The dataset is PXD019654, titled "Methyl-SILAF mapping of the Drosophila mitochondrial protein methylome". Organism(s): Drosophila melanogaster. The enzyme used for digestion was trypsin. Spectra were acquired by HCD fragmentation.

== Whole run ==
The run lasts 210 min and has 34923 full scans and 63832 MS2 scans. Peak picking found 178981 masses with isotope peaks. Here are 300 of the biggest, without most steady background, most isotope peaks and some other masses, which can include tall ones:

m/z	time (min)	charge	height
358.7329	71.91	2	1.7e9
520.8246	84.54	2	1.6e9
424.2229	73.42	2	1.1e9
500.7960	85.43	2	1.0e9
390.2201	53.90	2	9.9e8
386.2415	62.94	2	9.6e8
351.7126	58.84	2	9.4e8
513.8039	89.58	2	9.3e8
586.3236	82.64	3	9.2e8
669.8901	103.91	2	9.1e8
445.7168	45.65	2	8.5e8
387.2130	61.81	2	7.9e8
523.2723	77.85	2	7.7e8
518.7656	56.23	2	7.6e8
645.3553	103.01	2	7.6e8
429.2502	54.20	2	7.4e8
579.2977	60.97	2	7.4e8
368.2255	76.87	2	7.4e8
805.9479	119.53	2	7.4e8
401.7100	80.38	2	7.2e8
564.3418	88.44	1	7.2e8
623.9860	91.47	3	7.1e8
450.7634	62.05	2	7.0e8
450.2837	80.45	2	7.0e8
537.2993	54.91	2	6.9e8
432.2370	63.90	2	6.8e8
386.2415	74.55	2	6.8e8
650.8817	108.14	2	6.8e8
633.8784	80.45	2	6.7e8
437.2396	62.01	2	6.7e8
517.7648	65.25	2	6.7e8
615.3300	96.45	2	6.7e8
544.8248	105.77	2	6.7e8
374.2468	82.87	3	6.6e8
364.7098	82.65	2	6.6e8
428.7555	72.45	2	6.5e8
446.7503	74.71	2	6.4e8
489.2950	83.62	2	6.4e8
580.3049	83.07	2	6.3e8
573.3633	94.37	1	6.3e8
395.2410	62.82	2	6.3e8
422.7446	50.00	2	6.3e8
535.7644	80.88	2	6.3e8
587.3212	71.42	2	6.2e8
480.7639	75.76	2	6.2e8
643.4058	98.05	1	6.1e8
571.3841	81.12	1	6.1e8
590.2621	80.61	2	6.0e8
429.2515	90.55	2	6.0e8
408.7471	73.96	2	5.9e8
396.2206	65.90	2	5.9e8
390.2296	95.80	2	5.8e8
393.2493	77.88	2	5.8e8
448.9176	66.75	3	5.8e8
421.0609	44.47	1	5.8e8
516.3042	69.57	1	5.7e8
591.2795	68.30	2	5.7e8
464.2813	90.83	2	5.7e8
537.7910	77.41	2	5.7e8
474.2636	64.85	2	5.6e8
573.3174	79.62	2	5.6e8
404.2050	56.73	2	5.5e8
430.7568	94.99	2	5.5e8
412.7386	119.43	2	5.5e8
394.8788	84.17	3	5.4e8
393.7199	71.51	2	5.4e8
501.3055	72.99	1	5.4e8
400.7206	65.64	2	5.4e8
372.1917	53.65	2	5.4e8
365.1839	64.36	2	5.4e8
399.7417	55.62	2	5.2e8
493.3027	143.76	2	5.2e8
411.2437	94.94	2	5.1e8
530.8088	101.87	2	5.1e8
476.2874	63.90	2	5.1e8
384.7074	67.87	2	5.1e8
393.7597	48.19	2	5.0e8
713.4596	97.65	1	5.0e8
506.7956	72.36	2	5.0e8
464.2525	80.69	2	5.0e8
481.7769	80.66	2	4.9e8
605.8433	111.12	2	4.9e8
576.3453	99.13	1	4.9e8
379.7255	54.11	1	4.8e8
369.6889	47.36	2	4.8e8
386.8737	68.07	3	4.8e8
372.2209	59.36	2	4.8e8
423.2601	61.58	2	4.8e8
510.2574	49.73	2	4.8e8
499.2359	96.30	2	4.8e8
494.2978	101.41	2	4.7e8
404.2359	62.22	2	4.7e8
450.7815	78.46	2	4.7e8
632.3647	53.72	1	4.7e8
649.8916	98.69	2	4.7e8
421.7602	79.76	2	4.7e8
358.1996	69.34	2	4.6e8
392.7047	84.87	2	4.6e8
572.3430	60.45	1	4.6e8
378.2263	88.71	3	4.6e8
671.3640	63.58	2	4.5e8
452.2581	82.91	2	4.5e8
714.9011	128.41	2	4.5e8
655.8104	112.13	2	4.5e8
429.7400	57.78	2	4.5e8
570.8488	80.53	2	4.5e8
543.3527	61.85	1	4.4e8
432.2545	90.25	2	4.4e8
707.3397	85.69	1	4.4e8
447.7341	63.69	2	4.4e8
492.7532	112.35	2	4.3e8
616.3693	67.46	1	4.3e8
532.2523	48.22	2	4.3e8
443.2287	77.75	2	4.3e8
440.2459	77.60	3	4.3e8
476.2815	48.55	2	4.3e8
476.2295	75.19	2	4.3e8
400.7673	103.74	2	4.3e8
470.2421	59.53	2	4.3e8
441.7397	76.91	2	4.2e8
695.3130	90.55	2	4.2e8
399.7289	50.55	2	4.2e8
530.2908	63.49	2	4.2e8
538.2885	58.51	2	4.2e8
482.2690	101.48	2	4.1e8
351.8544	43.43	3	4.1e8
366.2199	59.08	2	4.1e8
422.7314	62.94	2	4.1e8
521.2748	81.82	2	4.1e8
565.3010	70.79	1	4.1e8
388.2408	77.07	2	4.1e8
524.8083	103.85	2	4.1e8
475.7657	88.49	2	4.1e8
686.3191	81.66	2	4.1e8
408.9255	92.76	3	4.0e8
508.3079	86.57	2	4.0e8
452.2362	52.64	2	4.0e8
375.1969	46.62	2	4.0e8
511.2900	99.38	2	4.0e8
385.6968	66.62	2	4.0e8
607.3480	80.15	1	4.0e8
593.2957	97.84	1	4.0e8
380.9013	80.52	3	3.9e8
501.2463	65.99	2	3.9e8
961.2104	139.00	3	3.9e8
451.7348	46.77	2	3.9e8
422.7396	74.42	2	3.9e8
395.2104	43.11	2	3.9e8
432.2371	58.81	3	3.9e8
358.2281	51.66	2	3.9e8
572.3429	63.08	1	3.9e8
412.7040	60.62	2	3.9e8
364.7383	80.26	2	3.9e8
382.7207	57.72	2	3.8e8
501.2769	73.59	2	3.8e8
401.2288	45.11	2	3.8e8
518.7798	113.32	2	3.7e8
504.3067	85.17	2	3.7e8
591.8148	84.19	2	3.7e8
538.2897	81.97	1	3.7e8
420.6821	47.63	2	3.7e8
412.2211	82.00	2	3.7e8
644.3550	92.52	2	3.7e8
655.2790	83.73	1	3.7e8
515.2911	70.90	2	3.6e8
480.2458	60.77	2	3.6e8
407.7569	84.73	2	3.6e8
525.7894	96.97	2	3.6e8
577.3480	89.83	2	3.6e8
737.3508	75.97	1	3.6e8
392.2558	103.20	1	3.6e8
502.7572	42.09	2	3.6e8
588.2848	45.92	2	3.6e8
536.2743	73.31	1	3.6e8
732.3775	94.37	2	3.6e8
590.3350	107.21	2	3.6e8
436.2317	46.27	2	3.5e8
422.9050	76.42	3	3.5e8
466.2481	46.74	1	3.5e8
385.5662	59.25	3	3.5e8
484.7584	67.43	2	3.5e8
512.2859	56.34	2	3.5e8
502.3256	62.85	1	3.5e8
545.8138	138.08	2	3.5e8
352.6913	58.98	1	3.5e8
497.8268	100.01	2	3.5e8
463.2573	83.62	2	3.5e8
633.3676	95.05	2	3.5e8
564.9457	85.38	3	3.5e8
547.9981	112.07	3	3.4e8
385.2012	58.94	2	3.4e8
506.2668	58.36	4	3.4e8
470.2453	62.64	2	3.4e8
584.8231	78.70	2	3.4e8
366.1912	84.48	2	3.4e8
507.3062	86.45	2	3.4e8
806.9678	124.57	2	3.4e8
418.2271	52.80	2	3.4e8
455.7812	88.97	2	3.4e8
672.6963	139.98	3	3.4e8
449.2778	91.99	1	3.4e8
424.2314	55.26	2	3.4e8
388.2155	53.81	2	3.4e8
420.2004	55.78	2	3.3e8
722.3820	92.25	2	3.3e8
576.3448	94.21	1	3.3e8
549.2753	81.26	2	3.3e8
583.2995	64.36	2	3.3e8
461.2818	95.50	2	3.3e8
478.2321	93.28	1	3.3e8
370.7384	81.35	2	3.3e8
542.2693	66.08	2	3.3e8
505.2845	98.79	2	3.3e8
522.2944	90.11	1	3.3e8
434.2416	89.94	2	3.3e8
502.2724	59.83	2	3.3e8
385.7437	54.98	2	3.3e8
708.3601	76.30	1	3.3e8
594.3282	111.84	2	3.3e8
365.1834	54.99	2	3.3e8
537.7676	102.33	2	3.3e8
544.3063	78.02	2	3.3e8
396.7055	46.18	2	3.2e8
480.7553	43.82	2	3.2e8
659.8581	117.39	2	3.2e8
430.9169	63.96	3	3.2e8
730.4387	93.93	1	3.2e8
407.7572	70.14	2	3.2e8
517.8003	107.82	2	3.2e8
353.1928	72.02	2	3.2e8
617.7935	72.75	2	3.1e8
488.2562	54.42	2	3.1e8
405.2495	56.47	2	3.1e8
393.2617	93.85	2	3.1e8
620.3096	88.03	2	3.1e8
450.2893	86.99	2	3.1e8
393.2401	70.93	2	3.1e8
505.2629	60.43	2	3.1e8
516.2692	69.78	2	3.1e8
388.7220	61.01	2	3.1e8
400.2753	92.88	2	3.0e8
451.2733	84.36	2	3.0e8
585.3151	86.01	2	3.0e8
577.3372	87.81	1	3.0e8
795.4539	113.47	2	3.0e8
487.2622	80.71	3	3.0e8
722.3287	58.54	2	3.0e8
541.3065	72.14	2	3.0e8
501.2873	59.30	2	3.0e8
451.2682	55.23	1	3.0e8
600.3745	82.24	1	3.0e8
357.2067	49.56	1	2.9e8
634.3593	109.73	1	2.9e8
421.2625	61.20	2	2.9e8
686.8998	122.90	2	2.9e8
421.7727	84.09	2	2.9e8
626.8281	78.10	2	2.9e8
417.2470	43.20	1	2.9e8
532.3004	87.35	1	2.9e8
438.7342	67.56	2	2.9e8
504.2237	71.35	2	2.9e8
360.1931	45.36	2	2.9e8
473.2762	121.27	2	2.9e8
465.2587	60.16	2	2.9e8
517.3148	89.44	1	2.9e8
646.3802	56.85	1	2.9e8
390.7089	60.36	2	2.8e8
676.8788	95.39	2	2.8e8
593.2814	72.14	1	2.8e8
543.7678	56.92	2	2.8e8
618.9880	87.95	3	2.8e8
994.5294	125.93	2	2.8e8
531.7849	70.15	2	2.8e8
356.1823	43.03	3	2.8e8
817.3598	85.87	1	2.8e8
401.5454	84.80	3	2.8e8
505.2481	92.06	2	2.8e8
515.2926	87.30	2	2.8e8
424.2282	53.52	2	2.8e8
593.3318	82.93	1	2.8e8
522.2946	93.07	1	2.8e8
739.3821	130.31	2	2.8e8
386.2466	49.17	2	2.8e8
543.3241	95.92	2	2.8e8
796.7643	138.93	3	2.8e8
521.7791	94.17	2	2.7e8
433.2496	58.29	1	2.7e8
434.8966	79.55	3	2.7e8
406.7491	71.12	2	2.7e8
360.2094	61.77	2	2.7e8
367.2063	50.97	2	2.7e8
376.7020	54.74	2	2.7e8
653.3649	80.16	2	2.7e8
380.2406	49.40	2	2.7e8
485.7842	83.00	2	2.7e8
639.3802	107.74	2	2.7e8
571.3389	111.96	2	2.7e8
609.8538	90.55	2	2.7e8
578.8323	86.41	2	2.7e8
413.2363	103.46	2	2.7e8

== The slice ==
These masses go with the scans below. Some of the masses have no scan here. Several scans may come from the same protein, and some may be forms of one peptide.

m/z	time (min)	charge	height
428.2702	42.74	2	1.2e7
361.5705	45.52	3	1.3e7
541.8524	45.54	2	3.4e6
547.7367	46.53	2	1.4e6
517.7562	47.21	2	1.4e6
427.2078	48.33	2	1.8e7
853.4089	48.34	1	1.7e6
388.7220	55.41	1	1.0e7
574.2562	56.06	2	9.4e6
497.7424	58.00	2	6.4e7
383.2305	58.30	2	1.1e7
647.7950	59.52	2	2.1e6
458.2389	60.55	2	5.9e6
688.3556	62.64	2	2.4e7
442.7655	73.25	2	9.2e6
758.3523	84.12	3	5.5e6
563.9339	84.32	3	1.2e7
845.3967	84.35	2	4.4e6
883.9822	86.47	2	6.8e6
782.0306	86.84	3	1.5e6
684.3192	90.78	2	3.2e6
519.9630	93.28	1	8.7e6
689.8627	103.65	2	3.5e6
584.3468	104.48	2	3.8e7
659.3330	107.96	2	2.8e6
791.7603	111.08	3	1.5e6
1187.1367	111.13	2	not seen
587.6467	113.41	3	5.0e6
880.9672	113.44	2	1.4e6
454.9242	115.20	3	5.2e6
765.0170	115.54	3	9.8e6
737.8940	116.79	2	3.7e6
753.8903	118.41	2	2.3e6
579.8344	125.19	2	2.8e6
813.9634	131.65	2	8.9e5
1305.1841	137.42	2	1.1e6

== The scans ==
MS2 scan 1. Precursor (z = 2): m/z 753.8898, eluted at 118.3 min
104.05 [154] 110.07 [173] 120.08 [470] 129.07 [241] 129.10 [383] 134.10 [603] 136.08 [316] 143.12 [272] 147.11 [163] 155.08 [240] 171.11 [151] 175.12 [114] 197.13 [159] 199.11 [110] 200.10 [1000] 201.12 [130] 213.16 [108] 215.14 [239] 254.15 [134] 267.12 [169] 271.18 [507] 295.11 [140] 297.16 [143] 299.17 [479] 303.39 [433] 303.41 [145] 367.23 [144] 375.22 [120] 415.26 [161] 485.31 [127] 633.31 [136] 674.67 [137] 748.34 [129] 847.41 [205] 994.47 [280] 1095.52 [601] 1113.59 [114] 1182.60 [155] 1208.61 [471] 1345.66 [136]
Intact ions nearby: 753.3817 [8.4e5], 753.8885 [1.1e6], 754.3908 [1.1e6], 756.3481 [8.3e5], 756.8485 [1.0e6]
Putative IDs:
  GAAVITFVDEEVEK (99%)
Peaks accounted for: imm F at 120.08, b2 at 129.07, y1-H2O at 129.10, int AV-CO at 143.12, y1 at 147.11, int AV at 171.11, int IT-H2O at 197.13, b3 at 200.10, int VI at 213.16, int IT at 215.14, a4 at 271.18, b4 at 299.17, y3 at 375.22, y5 at 633.31, y6 at 748.34, y7 at 847.41, y8 at 994.47, y9 at 1095.52, y10 at 1208.61

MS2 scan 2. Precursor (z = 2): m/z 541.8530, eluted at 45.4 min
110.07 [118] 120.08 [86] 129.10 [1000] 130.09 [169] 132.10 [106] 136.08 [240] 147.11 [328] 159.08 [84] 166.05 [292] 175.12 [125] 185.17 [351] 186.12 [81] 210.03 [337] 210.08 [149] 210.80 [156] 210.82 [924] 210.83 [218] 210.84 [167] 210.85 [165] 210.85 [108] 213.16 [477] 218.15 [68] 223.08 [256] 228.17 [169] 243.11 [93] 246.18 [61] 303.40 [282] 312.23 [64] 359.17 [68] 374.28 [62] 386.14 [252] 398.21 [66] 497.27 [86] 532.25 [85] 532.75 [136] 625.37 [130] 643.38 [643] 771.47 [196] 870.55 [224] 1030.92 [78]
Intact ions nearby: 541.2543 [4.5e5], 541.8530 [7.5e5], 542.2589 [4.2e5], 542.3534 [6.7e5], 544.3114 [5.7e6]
Putative IDs:
  VLVKPGDKVK (99%)
Peaks accounted for: y1-H2O at 129.10, y1-NH3 at 130.09, y1 at 147.11, a2 at 185.17, b2 at 213.16, y2-H2O at 228.17, y2 at 246.18, b3 at 312.23, y3 at 374.28, int KPGD at 398.21, int PGDKV at 497.27, y6-H2O at 625.37, y6 at 643.38, y7 at 771.47, y8 at 870.55

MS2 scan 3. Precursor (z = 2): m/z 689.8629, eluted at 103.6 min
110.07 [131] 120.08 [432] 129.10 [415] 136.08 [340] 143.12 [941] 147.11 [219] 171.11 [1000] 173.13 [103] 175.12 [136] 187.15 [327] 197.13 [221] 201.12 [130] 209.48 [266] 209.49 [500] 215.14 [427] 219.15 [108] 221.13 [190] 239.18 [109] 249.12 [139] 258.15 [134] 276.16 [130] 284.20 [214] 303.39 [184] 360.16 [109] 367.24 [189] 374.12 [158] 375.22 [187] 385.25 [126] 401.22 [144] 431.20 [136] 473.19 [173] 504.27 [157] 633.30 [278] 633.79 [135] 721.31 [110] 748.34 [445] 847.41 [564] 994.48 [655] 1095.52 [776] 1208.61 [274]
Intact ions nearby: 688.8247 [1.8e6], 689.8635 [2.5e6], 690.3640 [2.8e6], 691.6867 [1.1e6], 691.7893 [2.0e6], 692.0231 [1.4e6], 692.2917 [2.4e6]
Relative to scan 1, the neutral mass is about 128.05 Da lighter. Shared peaks include scan 1's y1, y3, y6, y7, y8, y9 and y10. Shifted by that mass: that scan's b4 to 171.11 (b2 here).
Putative IDs:
  AVITFVDEEVEK (99%)
Peaks accounted for: imm F at 120.08, y1-H2O at 129.10, a2 at 143.12, y1 at 147.11, b2 at 171.11, int IT-CO at 187.15, int IT-H2O at 197.13, int IT at 215.14, int TF-CO at 221.13, int TF at 249.12, y2-H2O at 258.15, y2 at 276.16, b3 at 284.20, b4-H2O at 367.24, int DEE at 374.12, y3 at 375.22, b4 at 385.25, int VDEE at 473.19, y4 at 504.27, y6 at 748.34, y7 at 847.41, y8 at 994.48, y9 at 1095.52, y10 at 1208.61

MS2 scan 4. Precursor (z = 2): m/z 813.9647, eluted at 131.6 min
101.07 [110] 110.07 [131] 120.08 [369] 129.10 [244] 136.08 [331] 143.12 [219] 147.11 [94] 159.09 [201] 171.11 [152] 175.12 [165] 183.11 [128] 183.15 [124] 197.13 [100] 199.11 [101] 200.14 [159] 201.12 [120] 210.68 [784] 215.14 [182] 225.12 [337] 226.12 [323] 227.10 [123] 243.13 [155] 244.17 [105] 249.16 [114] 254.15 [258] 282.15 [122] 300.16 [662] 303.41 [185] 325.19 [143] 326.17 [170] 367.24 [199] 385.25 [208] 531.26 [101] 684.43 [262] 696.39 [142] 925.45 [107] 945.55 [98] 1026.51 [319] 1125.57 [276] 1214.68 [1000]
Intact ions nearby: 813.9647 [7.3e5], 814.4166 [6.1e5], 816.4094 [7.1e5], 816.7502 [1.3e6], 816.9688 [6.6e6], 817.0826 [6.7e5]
Putative IDs:
  ELGIPTANFPLEVVK (90%)
Peaks accounted for: imm F at 120.08, y1-H2O at 129.10, y1 at 147.11, a2 at 215.14, b2-H2O at 225.12, b2 at 243.13, b3-H2O at 282.15, b3 at 300.16, int PTANF at 531.26, y6 at 684.43, y8 at 945.55, y11 at 1214.68

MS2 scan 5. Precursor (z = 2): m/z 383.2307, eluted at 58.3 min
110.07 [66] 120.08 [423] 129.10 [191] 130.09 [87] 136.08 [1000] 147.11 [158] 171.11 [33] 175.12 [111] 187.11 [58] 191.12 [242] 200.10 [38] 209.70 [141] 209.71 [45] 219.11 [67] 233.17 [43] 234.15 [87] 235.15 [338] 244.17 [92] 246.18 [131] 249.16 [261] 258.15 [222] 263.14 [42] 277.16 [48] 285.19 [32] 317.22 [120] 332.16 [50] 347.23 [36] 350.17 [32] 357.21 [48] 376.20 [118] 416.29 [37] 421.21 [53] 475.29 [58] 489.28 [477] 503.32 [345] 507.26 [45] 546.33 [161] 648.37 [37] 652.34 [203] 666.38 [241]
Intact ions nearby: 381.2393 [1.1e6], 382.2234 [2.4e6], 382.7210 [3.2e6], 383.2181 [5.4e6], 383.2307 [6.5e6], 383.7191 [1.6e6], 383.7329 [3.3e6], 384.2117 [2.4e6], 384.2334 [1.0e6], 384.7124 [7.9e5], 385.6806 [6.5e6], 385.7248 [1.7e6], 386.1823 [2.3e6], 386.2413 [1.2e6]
Putative IDs:
  VYSVAVK (99%)
Peaks accounted for: y1-H2O at 129.10, y1-NH3 at 130.09, imm Y at 136.08, y1 at 147.11, int VA at 171.11, int SV at 187.11, a2 at 235.15, y2 at 246.18, int SVA at 258.15, b2 at 263.14, y3 at 317.22, b3-H2O at 332.16, b3 at 350.17, int SVAV at 357.21, y4 at 416.29, int YSVA at 421.21, y5 at 503.32, y6-H2O at 648.37, y6 at 666.38

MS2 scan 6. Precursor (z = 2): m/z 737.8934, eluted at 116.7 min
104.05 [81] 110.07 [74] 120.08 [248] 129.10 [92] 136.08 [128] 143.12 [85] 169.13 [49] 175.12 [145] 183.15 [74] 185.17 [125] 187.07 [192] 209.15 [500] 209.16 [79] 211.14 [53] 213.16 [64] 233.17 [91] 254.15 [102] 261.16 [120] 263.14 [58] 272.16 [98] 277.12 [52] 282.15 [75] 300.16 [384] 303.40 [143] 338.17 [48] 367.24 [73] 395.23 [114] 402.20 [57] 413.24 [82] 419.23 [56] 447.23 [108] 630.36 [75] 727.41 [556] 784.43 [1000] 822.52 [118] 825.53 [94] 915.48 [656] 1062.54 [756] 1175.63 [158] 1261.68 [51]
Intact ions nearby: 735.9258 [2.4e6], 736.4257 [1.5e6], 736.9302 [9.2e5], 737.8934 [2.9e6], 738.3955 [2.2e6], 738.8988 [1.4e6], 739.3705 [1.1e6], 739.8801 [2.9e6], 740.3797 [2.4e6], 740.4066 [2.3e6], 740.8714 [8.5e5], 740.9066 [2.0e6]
Putative IDs:
  EGIIFMGPPSSAIR (99%)
Peaks accounted for: imm M at 104.05, imm F at 120.08, y1 at 175.12, b2 at 187.07, int IF-CO at 233.17, int IF at 261.16, a3 at 272.16, b3-H2O at 282.15, b3 at 300.16, b4-H2O at 395.23, b4 at 413.24, y6 at 630.36, y7 at 727.41, y8 at 784.43, y9 at 915.48, y10 at 1062.54, y11 at 1175.63

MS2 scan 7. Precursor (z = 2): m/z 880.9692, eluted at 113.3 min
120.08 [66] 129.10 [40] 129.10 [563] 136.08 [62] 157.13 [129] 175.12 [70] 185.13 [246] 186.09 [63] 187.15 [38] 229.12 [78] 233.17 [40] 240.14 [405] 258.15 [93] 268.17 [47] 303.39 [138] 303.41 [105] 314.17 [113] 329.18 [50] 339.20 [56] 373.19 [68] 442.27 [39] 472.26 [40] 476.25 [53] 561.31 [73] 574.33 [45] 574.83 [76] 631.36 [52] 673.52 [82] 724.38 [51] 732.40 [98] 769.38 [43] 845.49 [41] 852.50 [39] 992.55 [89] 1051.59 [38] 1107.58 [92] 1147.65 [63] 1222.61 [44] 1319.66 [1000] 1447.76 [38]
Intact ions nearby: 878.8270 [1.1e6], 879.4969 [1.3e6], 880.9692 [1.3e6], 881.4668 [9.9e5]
Putative IDs:
  IAEKPDDFLTALNSAR (99%)
Peaks accounted for: imm F at 120.08, a2 at 157.13, y1 at 175.12, b2 at 185.13, int EK-H2O at 240.14, int EK at 258.15, b3 at 314.17, int AEK at 329.18, b4 at 442.27, y6 at 631.36, y13^2 at 724.38, y7 at 732.40, b7 at 769.38, y8 at 845.49, y9 at 992.55, y10 at 1107.58, y11 at 1222.61, y12 at 1319.66, y13 at 1447.76

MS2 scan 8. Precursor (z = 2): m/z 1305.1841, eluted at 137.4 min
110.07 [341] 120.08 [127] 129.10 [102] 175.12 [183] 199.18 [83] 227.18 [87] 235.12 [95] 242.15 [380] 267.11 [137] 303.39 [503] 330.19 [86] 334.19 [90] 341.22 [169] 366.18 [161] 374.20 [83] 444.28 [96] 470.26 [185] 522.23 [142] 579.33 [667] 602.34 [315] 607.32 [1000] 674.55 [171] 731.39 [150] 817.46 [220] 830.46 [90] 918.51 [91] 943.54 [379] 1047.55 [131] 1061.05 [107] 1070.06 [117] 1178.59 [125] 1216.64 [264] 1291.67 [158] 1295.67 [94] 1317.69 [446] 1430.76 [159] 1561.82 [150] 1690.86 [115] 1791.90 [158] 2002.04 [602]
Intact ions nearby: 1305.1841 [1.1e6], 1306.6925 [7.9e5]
Putative IDs:
  LQVEHPITEMITGTDLVEWQIR picked at isotope +1 (99%)
Peaks accounted for: imm H at 110.07, y1 at 175.12, int HP at 235.12, b2 at 242.15, int EH at 267.11, b3 at 341.22, int VEH at 366.18, b4 at 470.26, a5 at 579.33, y4 at 602.34, b5 at 607.32, y5 at 731.39, b7 at 817.46, y6 at 830.46, b8 at 918.51, y7 at 943.54, b9 at 1047.55, y18-H2O^2 at 1061.05, y18^2 at 1070.06, b10 at 1178.59, y10 at 1216.64, b11 at 1291.67, precursor-H2O^2 at 1295.67, y11 at 1317.69, y12 at 1430.76, y13 at 1561.82, y14 at 1690.86, y15 at 1791.90, y17 at 2002.04

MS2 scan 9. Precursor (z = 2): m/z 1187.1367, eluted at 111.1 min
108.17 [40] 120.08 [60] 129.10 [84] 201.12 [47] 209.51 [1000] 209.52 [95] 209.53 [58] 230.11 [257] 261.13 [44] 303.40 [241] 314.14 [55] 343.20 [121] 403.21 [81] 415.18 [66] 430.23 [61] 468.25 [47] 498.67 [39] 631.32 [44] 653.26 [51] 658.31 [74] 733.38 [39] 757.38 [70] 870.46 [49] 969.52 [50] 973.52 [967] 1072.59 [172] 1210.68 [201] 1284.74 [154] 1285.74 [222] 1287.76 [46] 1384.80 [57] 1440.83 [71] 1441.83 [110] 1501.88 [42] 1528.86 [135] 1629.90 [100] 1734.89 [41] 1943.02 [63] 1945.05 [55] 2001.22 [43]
Putative IDs:
  TQLSPSETSGVVLVPATTVTPMR picked at isotope +2 (90%)
Peaks accounted for: b2 at 230.11, int PSE at 314.14, b3 at 343.20, y3 at 403.21, int PSET at 415.18, b4 at 430.23, y9 at 973.52, y10 at 1072.59, y12 at 1284.74, y12 iso1 at 1285.74, y14 at 1440.83, y14 iso1 at 1441.83

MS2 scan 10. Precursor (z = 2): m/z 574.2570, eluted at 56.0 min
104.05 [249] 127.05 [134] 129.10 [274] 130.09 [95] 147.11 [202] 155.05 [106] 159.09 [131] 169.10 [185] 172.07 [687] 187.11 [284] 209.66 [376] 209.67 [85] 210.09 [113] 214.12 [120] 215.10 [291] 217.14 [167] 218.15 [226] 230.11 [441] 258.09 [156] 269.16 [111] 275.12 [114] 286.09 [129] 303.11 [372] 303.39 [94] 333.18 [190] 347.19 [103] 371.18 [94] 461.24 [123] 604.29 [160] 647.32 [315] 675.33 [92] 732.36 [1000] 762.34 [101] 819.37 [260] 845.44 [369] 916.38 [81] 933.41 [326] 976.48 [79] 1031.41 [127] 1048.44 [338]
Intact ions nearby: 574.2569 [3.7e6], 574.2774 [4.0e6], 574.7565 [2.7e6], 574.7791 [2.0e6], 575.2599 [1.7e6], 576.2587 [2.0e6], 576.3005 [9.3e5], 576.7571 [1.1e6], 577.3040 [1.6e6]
Putative IDs:
  VDNGDWQDAK (99%)
Peaks accounted for: y1-H2O at 129.10, y1-NH3 at 130.09, y1 at 147.11, imm W at 159.09, a2 at 187.11, b2 at 215.10, y2 at 218.15, y3 at 333.18, y4 at 461.24, y5 at 647.32, y6 at 762.34, y7 at 819.37, y8-NH3 at 916.38, y8 at 933.41, y9-NH3 at 1031.41, y9 at 1048.44

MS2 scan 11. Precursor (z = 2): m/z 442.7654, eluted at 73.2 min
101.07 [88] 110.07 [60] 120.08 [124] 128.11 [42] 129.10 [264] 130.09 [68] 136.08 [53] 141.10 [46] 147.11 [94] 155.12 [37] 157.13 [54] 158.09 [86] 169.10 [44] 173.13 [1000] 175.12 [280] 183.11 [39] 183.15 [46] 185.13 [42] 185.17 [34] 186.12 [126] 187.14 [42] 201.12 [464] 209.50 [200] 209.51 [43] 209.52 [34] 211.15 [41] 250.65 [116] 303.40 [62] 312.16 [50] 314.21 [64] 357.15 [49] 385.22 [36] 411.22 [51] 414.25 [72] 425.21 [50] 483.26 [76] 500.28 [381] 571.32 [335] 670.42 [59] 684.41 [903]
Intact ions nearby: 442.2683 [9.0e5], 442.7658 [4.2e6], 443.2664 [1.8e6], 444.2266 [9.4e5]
Putative IDs:
  TVIAPLDR (98%)
Peaks accounted for: int AP-CO at 141.10, int IA-CO at 157.13, y1-NH3 at 158.09, int AP at 169.10, a2 at 173.13, y1 at 175.12, b2-H2O at 183.11, int PL-CO at 183.15, int IA at 185.13, b2 at 201.12, int PL at 211.15, y4^2 at 250.65, b3 at 314.21, y3-H2O at 385.22, y4-NH3 at 483.26, y4 at 500.28, y5 at 571.32, y6 at 684.41

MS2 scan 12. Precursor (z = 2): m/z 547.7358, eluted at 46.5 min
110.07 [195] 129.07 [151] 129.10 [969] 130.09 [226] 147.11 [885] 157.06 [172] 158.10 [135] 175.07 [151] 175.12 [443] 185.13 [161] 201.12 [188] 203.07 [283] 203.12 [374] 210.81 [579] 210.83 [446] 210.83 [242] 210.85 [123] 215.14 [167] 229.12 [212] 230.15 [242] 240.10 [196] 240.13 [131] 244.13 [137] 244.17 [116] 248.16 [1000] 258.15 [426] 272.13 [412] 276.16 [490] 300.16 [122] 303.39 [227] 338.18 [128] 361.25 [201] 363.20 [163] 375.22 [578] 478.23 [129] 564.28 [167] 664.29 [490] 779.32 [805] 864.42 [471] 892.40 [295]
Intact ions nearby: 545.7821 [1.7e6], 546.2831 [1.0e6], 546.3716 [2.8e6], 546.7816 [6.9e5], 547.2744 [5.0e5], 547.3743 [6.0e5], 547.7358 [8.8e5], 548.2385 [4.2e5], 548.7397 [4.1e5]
Putative IDs:
  SDLDDADTSR (99%)
Peaks accounted for: a2 at 175.07, y1 at 175.12, b2 at 203.07, y3 at 363.20, y4 at 478.23, y6 at 664.29, y7 at 779.32, y8 at 892.40

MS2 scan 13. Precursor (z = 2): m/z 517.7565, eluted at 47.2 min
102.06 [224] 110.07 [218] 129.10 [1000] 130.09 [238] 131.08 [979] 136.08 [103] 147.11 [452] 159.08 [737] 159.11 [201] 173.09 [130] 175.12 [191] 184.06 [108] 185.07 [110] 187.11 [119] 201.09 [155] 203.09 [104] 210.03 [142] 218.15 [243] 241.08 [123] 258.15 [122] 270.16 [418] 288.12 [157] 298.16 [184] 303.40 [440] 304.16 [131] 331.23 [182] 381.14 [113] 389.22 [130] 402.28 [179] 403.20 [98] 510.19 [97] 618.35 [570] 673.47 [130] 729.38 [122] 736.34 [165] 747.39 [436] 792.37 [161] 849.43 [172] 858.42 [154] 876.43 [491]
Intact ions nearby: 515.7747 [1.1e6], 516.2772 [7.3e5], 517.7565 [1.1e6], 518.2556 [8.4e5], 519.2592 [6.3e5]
Putative IDs:
  SAEEGTELAK (99%)
Peaks accounted for: imm E at 102.06, y1-H2O at 129.10, y1-NH3 at 130.09, a2 at 131.08, y1 at 147.11, b2 at 159.08, int AE-CO at 173.09, int AE at 201.09, y2 at 218.15, b3 at 288.12, y3 at 331.23, y6 at 618.35, y7-H2O at 729.38, y7 at 747.39, y8-H2O at 858.42, y8 at 876.43

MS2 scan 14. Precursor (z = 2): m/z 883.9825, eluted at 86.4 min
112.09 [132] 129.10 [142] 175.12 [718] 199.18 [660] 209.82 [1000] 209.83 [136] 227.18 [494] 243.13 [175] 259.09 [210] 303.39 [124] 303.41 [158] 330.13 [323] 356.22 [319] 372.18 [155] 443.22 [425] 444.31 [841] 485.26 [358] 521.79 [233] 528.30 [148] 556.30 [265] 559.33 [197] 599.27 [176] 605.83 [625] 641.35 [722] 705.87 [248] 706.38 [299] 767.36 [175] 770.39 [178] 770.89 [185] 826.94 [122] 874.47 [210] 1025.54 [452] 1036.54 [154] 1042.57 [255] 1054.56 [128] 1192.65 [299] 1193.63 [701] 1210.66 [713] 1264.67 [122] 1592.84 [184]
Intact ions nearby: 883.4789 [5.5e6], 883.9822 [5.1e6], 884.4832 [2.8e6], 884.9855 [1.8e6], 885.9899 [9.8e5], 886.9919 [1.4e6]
Putative IDs:
  IIEEAPAPGLSEDLRR picked at isotope +1 (99%)
Peaks accounted for: imm R-NH3 at 112.09, y1 at 175.12, a2 at 199.18, b2 at 227.18, int IE at 243.13, int EE at 259.09, int EEA at 330.13, b3 at 356.22, int IEE at 372.18, int IEEA at 443.22, y3 at 444.31, b4 at 485.26, y9^2 at 521.79, a5 at 528.30, b5 at 556.30, y4 at 559.33, int PGLSED at 599.27, y11^2 at 605.83, y12^2 at 641.35, y13^2 at 705.87, b7-H2O at 706.38, y14^2 at 770.39, y14^2 iso1 at 770.89, y15^2 at 826.94, precursor-H2O^2 at 874.47, y9-NH3 at 1025.54, y9 at 1042.57, y11-H2O at 1192.65, y11-NH3 at 1193.63, y11 at 1210.66, y12-NH3 at 1264.67

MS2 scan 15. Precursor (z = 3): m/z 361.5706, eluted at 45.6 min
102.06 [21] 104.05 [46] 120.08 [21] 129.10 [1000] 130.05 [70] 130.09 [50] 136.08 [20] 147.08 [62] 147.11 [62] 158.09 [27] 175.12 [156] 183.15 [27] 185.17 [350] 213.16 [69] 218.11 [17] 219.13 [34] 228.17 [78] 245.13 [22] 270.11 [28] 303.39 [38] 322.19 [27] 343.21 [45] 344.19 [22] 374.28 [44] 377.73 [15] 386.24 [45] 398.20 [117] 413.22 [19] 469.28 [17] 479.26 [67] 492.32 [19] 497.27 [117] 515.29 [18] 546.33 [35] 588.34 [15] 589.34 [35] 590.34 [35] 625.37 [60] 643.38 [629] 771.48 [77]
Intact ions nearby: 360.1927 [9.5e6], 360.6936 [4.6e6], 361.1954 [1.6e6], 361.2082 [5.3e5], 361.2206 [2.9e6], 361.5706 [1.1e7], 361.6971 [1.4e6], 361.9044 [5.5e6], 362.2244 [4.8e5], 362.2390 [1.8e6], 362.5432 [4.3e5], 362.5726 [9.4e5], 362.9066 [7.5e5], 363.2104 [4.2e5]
Same neutral mass as scan 2, at another charge and at about the same time. Shared peaks include that scan's b2, y1, y3, y6 and y7.
Putative IDs:
  VLVKPGDKVK (99%)
Peaks accounted for: y1-H2O at 129.10, y1-NH3 at 130.09, y1 at 147.11, a2 at 185.17, b2 at 213.16, y2-H2O at 228.17, int PGD at 270.11, y6^2 at 322.19, y3 at 374.28, y7-NH3^2 at 377.73, y7^2 at 386.24, int KPGD at 398.20, y9^2 at 492.32, int PGDKV at 497.27, y5 at 546.33, y6-H2O at 625.37, y6 at 643.38, y7 at 771.48

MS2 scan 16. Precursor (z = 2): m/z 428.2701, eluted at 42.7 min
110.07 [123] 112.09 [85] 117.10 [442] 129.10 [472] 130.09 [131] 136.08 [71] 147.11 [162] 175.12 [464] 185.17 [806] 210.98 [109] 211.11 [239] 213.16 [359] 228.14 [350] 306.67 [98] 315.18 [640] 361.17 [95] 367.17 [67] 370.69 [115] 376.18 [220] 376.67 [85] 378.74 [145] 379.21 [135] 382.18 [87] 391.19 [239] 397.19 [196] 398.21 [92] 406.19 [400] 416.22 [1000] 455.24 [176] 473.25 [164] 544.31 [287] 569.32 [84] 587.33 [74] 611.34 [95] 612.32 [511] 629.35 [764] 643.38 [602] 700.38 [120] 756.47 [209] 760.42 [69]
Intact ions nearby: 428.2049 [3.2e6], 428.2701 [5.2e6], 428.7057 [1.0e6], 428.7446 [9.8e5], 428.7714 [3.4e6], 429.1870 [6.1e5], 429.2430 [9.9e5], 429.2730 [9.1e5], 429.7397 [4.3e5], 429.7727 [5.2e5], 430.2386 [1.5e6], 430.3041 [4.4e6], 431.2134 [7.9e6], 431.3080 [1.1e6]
Against scan 15, the neutral mass is about 227.16 Da lighter. Shared peaks include that scan's b2 and y1. Moved by the same mass, divided by the ion's charge: scan 15's y6 to 416.22 (y4 here), y7 to 544.31 (y5 here), y9^2 to 378.74 (y7^2 here).
Putative IDs:
  VLVKPGDK (99%)
Peaks accounted for: y1-H2O at 129.10, y1-NH3 at 130.09, y1 at 147.11, a2 at 185.17, b2 at 213.16, y7^2 at 378.74, y4-H2O at 398.21, y4 at 416.22, y5 at 544.31, y6 at 643.38, y7 at 756.47

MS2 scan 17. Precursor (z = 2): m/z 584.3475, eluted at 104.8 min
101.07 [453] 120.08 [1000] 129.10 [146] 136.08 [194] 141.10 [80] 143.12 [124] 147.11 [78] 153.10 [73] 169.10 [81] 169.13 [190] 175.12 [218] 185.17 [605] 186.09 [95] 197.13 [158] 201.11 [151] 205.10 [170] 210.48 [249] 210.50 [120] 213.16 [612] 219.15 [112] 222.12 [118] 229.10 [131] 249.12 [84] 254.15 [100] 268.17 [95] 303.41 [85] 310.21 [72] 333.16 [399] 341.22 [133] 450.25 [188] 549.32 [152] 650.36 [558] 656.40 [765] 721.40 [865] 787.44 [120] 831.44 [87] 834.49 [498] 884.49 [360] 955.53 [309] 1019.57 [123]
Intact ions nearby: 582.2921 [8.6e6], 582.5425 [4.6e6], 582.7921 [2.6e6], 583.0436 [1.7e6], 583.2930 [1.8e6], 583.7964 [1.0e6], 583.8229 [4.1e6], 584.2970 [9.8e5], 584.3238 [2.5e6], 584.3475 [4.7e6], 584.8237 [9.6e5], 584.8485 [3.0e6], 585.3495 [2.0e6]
Putative IDs:
  IVAPMPGILEK (99%)
Peaks accounted for: y1-H2O at 129.10, y1 at 147.11, a2 at 185.17, b2 at 213.16, int VAP at 268.17, y6 at 656.40, y7 at 787.44, y8 at 884.49, y9 at 955.53
Probably mixed in: FGQLATVFQR (2+, m/z 583.82): y1 at 175.12, b2 at 205.10, b3 at 333.16, y3 at 450.25, y4 at 549.32, y5 at 650.36, y6 at 721.40, y7 at 834.49, y9 at 1019.57

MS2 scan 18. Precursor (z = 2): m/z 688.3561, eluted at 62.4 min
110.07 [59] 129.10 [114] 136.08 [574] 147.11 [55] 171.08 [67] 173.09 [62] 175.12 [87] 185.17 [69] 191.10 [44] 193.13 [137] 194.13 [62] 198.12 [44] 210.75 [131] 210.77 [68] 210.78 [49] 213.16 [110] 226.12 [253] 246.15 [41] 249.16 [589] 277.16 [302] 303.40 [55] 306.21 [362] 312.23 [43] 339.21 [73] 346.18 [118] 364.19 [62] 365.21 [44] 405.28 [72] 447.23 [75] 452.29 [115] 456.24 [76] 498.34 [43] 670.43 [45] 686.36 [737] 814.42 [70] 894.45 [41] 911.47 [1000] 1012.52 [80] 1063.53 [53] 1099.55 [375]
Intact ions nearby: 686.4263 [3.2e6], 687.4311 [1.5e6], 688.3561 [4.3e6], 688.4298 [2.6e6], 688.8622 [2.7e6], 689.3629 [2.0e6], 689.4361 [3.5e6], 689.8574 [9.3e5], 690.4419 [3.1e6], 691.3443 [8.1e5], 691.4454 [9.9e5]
Putative IDs:
  YLSTPQPSNNVR (99%)
Peaks accounted for: imm Y at 136.08, y1 at 175.12, int PQ-CO at 198.12, int PQ at 226.12, a2 at 249.16, b2 at 277.16, b3-H2O at 346.18, b3 at 364.19, b4-H2O at 447.23, y8^2 at 456.24, y6 at 686.36, y7 at 814.42, y8-NH3 at 894.45, y8 at 911.47, y9 at 1012.52, y10 at 1099.55

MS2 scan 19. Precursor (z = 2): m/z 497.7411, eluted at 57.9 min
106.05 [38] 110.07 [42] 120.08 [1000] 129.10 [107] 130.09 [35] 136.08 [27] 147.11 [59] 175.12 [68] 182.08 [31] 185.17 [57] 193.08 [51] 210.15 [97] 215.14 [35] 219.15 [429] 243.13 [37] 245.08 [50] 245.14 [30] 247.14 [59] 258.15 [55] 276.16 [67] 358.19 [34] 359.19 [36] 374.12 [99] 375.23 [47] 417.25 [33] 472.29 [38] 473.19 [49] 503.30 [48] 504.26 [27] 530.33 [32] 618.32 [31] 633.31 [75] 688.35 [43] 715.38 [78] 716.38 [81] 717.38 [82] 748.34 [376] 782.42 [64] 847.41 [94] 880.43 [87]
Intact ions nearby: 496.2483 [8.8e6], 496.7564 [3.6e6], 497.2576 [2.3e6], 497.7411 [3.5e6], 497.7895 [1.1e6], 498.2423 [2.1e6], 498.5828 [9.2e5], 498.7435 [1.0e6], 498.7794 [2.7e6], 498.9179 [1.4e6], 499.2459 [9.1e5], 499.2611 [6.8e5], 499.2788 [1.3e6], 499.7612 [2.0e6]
Relative to scan 3, this peptide measures about 384.24 Da lighter. Recurring here: that scan's y1, y2, y3, y4, y6 and y7.
Putative IDs:
  FVDEEVEK (99%)
Peaks accounted for: imm F at 120.08, y1-H2O at 129.10, y1-NH3 at 130.09, y1 at 147.11, a2 at 219.15, int DE at 245.08, b2 at 247.14, y2-H2O at 258.15, y2 at 276.16, int DEE at 374.12, y3 at 375.23, int VDEE at 473.19, y4 at 504.26, y5 at 633.31, y6 at 748.34, y7 at 847.41

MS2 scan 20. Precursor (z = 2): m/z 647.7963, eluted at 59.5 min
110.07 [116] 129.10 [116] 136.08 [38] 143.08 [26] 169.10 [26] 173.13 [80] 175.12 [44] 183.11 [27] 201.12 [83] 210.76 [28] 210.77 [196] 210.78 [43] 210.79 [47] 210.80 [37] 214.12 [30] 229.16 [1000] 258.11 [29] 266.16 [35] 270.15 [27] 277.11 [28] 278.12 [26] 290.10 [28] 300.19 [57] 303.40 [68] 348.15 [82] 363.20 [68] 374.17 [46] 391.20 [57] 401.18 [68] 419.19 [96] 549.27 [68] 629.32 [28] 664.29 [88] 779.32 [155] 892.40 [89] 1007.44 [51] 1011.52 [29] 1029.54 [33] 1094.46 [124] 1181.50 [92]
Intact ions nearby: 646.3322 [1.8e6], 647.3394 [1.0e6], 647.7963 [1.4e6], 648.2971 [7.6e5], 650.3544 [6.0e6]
Relative to scan 12, the neutral mass is about 200.12 Da heavier. The peaks in common include that scan's y1, y3, y6, y7 and y8.
Putative IDs:
  LSSDLDDADTSR (99%)
Peaks accounted for: a2 at 173.13, y1 at 175.12, b2-H2O at 183.11, b2 at 201.12, b3-H2O at 270.15, int SSD at 290.10, y3 at 363.20, y5 at 549.27, y6 at 664.29, y7 at 779.32, y8 at 892.40, y9 at 1007.44, y10 at 1094.46, y11 at 1181.50

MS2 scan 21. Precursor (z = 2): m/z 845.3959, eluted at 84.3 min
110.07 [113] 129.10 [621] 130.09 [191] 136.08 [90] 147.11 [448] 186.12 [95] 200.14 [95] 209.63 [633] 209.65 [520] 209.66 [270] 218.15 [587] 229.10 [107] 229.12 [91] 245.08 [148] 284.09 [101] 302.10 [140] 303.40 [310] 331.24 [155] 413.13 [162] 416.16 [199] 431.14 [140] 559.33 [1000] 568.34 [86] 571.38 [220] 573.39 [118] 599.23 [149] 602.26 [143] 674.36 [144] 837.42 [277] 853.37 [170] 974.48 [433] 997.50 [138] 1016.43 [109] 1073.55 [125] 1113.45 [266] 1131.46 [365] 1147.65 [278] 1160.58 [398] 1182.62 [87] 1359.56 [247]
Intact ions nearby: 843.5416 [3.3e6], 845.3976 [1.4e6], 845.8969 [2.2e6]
Putative IDs:
  EGDEVSVHYDPMIAK (99%)
Peaks accounted for: imm H at 110.07, y1-H2O at 129.10, y1-NH3 at 130.09, imm Y at 136.08, y1 at 147.11, y2-H2O at 200.14, y2 at 218.15, int PM at 229.10, int EV at 229.12, int DE at 245.08, b3-H2O at 284.09, b3 at 302.10, y3 at 331.24, b4-H2O at 413.13, int HYD at 416.16, b4 at 431.14, y5 at 559.33, b6-H2O at 599.23, y6 at 674.36, y7 at 837.42, b8 at 853.37, y8 at 974.48, b9 at 1016.43, y9 at 1073.55, b10-H2O at 1113.45, b10 at 1131.46, y10 at 1160.58, b12 at 1359.56

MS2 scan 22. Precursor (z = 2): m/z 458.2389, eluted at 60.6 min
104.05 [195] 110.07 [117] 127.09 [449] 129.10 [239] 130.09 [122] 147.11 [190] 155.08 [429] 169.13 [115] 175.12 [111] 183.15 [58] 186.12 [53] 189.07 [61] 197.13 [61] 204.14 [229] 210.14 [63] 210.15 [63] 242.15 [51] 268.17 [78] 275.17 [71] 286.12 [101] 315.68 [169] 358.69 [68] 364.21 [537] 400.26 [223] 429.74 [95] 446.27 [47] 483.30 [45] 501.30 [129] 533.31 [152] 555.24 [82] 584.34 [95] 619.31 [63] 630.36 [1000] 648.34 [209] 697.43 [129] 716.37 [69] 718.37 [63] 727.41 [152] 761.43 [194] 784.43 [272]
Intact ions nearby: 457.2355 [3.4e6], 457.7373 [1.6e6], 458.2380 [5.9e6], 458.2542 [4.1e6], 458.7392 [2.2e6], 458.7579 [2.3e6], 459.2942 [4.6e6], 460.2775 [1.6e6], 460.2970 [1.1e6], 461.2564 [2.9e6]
Compared with scan 6, the neutral mass is about 559.31 Da lighter. Recurring here: that scan's y1, y6, y7 and y8.
Putative IDs:
  MGPPSSAIR (90%)
Peaks accounted for: imm M at 104.05, int GP-CO at 127.09, int GP at 155.08, y1 at 175.12, b2 at 189.07, b3 at 286.12, y6^2 at 315.68, y7^2 at 364.21, y4 at 446.27, y5 at 533.31, y6 at 630.36, y7 at 727.41, y8 at 784.43

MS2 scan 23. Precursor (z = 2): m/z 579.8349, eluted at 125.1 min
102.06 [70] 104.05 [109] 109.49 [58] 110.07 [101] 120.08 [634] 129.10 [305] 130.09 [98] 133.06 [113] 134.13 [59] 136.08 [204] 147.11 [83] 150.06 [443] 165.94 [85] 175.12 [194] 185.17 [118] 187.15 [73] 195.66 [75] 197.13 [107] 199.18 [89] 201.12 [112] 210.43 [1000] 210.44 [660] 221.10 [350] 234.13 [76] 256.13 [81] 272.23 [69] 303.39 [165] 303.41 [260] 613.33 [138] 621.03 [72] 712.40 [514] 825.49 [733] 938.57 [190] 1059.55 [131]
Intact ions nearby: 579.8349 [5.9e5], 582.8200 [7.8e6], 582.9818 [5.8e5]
Putative IDs:
  KGENLAVLIAM (99%)
Peaks accounted for: imm E at 102.06, imm M at 104.05, y1 at 150.06, y2 at 221.10, b6 at 613.33, b7 at 712.40, b8 at 825.49, b9 at 938.57

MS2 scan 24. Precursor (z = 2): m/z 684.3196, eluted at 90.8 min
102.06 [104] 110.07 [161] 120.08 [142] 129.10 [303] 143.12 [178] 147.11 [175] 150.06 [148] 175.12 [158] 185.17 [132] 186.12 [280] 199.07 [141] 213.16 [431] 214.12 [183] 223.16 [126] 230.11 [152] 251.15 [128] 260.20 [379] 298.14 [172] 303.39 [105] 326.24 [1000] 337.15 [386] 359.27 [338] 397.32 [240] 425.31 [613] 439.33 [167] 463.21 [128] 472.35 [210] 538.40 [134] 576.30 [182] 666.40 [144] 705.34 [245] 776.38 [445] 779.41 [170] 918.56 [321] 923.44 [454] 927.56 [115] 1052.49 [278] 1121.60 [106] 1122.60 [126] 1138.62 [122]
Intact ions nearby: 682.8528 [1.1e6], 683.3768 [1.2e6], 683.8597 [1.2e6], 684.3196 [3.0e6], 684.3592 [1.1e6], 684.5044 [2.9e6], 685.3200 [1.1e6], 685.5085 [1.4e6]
Putative IDs:
  ESVEFAELC[Carbamidomethyl]QR (99%)
Peaks accounted for: a1 at 102.06, imm F at 120.08, y1 at 175.12, b2-H2O at 199.07, b3-H2O at 298.14, y3 at 463.21, y4 at 576.30, y5 at 705.34, y6 at 776.38, y7 at 923.44, y8 at 1052.49

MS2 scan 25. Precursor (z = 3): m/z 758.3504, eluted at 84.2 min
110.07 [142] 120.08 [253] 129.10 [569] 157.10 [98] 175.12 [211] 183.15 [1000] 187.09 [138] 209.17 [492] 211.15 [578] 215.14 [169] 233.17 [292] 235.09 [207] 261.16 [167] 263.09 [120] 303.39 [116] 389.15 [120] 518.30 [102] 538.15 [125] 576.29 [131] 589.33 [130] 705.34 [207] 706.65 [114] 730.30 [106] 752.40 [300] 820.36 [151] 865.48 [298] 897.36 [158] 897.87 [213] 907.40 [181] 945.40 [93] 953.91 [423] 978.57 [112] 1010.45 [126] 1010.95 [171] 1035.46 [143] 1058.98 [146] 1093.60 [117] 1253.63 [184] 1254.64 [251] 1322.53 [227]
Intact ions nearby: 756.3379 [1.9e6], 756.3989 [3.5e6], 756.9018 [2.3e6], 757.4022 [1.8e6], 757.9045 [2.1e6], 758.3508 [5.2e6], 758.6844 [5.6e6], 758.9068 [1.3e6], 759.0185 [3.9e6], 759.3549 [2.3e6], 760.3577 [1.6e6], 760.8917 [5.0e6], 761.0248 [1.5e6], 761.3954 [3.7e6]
Putative IDs:
  GVPIINGYHGDDQSDEC[Carbamidomethyl]LQR (99%)
Peaks accounted for: imm H at 110.07, a2 at 129.10, b2 at 157.10, y1 at 175.12, y4 at 576.29, y5 at 705.34, y12^2 at 730.30, y6 at 820.36, y15^2 at 897.36, y15^2 iso1 at 897.87, y7 at 907.40, y16-NH3^2 at 945.40, y16^2 at 953.91, y17^2 at 1010.45, y17^2 iso1 at 1010.95, y8 at 1035.46, y18^2 at 1058.98, y11 at 1322.53

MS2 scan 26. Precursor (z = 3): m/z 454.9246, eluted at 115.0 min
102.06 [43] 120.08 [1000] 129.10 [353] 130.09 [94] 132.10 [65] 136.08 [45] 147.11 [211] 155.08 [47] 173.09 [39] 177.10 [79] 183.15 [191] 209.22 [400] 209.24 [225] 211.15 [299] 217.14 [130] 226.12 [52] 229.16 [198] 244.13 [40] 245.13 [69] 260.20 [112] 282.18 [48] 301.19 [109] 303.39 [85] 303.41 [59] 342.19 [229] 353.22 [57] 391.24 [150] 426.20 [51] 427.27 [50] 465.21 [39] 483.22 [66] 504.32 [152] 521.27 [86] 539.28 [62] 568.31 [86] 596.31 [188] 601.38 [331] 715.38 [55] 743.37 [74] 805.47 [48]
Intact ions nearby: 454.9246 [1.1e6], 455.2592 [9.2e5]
Putative IDs:
  EADKIGFPLMIK picked at isotope +1 (99%)
Peaks accounted for: a1 at 102.06, imm F at 120.08, y1-H2O at 129.10, y1-NH3 at 130.09, y1 at 147.11, a2 at 173.09, int PL-CO at 183.15, int PL at 211.15, int LM-CO at 217.14, int DK at 244.13, int LM at 245.13, y2 at 260.20, y5^2 at 301.19, int PLM at 342.19, y3 at 391.24, b4-H2O at 426.20, y4 at 504.32, b5-H2O at 539.28, b6-H2O at 596.31, y5 at 601.38, b7-H2O at 743.37, y7 at 805.47

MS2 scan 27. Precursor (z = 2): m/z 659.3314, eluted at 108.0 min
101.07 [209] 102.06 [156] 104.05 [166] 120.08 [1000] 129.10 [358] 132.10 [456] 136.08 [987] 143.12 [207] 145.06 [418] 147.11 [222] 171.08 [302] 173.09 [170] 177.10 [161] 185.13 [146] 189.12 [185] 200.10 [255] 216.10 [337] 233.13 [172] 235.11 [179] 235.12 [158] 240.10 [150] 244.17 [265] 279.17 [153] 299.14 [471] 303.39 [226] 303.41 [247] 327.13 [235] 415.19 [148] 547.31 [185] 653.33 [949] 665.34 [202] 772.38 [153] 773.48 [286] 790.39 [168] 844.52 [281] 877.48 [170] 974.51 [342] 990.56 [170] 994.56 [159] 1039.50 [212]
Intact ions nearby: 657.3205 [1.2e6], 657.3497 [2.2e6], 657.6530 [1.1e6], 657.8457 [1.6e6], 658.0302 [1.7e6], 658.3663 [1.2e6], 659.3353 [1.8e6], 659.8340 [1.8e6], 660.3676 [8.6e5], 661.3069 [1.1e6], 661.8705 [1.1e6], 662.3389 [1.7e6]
Putative IDs:
  SGAQAIHPGYGFL (90%)
Peaks accounted for: imm Q at 101.07, imm F at 120.08, y1 at 132.10, imm Y at 136.08, b2 at 145.06, int AI at 185.13, int AQ at 200.10, b3 at 216.10, int HP at 235.12, y2 at 279.17, b4-NH3 at 327.13, b5 at 415.19, y6 at 653.33, b7 at 665.34, y7 at 790.39, y9 at 974.51, b11 at 1039.50

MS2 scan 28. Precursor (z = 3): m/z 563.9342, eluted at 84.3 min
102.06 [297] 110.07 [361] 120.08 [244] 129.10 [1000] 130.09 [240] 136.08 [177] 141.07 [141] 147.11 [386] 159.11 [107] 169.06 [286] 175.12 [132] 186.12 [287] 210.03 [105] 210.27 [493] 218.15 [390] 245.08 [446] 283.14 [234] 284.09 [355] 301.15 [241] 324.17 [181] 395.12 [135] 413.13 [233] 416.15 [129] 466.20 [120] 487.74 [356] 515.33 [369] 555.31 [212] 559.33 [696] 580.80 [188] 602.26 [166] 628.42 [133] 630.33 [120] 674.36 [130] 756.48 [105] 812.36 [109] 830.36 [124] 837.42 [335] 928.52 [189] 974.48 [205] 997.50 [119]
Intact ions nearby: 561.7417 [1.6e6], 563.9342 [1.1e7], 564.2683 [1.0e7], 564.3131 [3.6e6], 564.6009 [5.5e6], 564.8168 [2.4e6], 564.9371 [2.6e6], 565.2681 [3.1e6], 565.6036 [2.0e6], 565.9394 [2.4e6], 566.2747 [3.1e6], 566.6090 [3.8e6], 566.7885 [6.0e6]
The same neutral mass as scan 21, at another charge and at about the same time. The peaks in common include that scan's y1, y2, y5, y6, y7 and y8.
Putative IDs:
  EGDEVSVHYDPMIAK (99%)
Peaks accounted for: a1 at 102.06, imm H at 110.07, y1-H2O at 129.10, y1-NH3 at 130.09, imm Y at 136.08, y1 at 147.11, b2-H2O at 169.06, y2 at 218.15, int DE at 245.08, b3-H2O at 284.09, int SVH at 324.17, b4-H2O at 413.13, y8^2 at 487.74, y5 at 559.33, y10^2 at 580.80, y11^2 at 630.33, y6 at 674.36, y7 at 837.42, y8 at 974.48

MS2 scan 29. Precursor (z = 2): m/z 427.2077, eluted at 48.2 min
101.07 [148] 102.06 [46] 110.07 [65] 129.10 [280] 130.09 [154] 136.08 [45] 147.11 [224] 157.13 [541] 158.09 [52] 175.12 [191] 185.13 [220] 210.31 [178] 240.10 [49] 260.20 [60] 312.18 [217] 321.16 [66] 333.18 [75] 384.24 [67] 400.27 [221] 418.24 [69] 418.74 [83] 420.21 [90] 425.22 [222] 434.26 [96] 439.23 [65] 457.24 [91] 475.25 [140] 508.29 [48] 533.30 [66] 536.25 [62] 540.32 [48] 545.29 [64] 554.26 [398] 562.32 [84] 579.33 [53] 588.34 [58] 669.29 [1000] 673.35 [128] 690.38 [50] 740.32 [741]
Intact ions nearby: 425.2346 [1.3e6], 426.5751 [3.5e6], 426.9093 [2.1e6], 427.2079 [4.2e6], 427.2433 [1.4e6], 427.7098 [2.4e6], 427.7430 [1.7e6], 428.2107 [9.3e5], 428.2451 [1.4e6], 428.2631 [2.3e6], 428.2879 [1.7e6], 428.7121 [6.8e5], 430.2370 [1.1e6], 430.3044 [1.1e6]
Putative IDs:
  LADESYR (99%)
Peaks accounted for: imm E at 102.06, imm Y at 136.08, a2 at 157.13, y1-NH3 at 158.09, y1 at 175.12, b2 at 185.13, y2-NH3 at 321.16, y3 at 425.22, y4-H2O at 536.25, y4 at 554.26, y5 at 669.29, y6 at 740.32

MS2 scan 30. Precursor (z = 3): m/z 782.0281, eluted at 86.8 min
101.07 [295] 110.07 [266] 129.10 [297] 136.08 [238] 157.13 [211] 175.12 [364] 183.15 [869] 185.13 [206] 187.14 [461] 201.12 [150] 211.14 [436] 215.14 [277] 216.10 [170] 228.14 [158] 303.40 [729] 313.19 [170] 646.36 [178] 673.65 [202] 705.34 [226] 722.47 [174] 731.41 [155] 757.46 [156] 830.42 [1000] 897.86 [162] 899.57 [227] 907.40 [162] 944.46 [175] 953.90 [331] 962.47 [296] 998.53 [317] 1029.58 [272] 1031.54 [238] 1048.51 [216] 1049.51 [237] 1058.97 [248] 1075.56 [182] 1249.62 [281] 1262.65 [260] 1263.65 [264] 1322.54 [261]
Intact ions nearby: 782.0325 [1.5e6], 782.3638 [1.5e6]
Relative to scan 25, this peptide measures about 71.03 Da heavier. The peaks in common include that scan's y1, y5, y7, y11, y16^2 and y18^2. Moved by the same mass: that scan's b2 to 228.14 (b3 here).
Putative IDs:
  AGVPIINGYHGDDQSDEC[Carbamidomethyl]LQR (90%)
Peaks accounted for: a2 at 101.07, imm H at 110.07, imm Y at 136.08, y1 at 175.12, b3 at 228.14, y5 at 705.34, y7 at 907.40, y16^2 at 953.90, y18^2 at 1058.97, y11 at 1322.54

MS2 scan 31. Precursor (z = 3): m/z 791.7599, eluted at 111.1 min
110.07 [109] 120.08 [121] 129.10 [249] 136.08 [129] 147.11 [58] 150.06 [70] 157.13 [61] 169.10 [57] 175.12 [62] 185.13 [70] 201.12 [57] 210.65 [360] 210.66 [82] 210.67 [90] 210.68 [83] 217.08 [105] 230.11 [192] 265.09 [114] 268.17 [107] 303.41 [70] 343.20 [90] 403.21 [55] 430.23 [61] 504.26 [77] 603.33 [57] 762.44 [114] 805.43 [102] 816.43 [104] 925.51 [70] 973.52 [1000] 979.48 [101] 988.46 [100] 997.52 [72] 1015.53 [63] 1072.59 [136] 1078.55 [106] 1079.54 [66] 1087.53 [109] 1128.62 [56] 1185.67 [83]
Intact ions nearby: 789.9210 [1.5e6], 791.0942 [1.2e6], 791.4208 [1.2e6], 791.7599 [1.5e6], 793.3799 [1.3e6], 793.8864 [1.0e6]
Putative IDs:
  TQLSPSETSGVVLVPATTVTPMR picked at isotope +2 (99%)
Peaks accounted for: int PA at 169.10, y1 at 175.12, int LS at 201.12, int SE at 217.08, b2 at 230.11, int VPA at 268.17, b3 at 343.20, y3 at 403.21, b4 at 430.23, y4 at 504.26, y5 at 603.33, y7 at 805.43, y9 at 973.52, b10 at 988.46, y10 at 1072.59, b11 at 1087.53, y11 at 1185.67

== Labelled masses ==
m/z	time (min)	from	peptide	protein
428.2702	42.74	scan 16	VLVKPGDK	Mccc1
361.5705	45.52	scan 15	VLVKPGDKVK	Mccc1
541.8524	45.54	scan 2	VLVKPGDKVK	Mccc1
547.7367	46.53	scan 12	SDLDDADTSR	DPCoAC
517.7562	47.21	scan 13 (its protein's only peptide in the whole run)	SAEEGTELAK	RE03780p (Q9VNP6) (rests on one peptide)
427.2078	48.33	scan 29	LADESYR	Mccc1
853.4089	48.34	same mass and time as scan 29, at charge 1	LADESYR	Mccc1
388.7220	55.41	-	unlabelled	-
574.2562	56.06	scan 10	VDNGDWQDAK	Mccc1
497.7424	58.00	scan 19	FVDEEVEK	Mccc1
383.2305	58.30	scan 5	VYSVAVK	Mccc1
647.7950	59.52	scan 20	LSSDLDDADTSR	DPCoAC
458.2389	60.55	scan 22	MGPPSSAIR	Mccc1
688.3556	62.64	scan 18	YLSTPQPSNNVR	Mccc1
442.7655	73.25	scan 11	TVIAPLDR	DPCoAC
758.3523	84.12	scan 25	GVPIINGYHGDDQSDEC[Carbamidomethyl]LQR	Mccc1
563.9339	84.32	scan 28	EGDEVSVHYDPMIAK	Mccc1
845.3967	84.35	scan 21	EGDEVSVHYDPMIAK	Mccc1
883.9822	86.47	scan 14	IIEEAPAPGLSEDLRR picked at isotope +1	Mccc1
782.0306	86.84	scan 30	AGVPIINGYHGDDQSDEC[Carbamidomethyl]LQR	Mccc1
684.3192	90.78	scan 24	ESVEFAELC[Carbamidomethyl]QR	Mccc1
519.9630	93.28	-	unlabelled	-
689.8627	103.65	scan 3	AVITFVDEEVEK	Mccc1
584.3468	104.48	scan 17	IVAPMPGILEK	Mccc1
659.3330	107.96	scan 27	SGAQAIHPGYGFL	Mccc1
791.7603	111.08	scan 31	TQLSPSETSGVVLVPATTVTPMR picked at isotope +2	DPCoAC
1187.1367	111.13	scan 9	TQLSPSETSGVVLVPATTVTPMR picked at isotope +2	DPCoAC
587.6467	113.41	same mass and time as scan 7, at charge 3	IAEKPDDFLTALNSAR	Mccc1
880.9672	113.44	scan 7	IAEKPDDFLTALNSAR	Mccc1
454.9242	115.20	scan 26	EADKIGFPLMIK picked at isotope +1	Mccc1
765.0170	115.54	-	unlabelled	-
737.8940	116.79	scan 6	EGIIFMGPPSSAIR	Mccc1
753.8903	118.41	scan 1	GAAVITFVDEEVEK	Mccc1
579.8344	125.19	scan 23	KGENLAVLIAM	Mccc1
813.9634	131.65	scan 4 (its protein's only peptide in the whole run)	ELGIPTANFPLEVVK	Rfk (rests on one peptide)
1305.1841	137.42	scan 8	LQVEHPITEMITGTDLVEWQIR picked at isotope +1	Mccc1

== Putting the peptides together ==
- Scans 1, 2, 3, 5, 6, 7, 8, 10, 14, 15, 16, 17, 18, 19, 21, 22, 23, 24, 25, 26, 27, 28, 29 and 30: 22 peptides of GM14617p (Mccc1, Q9V9T5). These scans cover residues 69-75, 98-110, 112-136, 151-183, 195-210, 263-278, 319-340, 383-394, 401-415, 536-542, 552-561, 626-657 and 685-698 of its 698 residues.
- Scans 9, 11, 12, 20 and 31: 4 peptides of Mitochondrial coenzyme A transporter SLC25A42 (DPCoAC, Q9VDL7). These scans cover residues 32-66 and 88-95 of its 365 residues.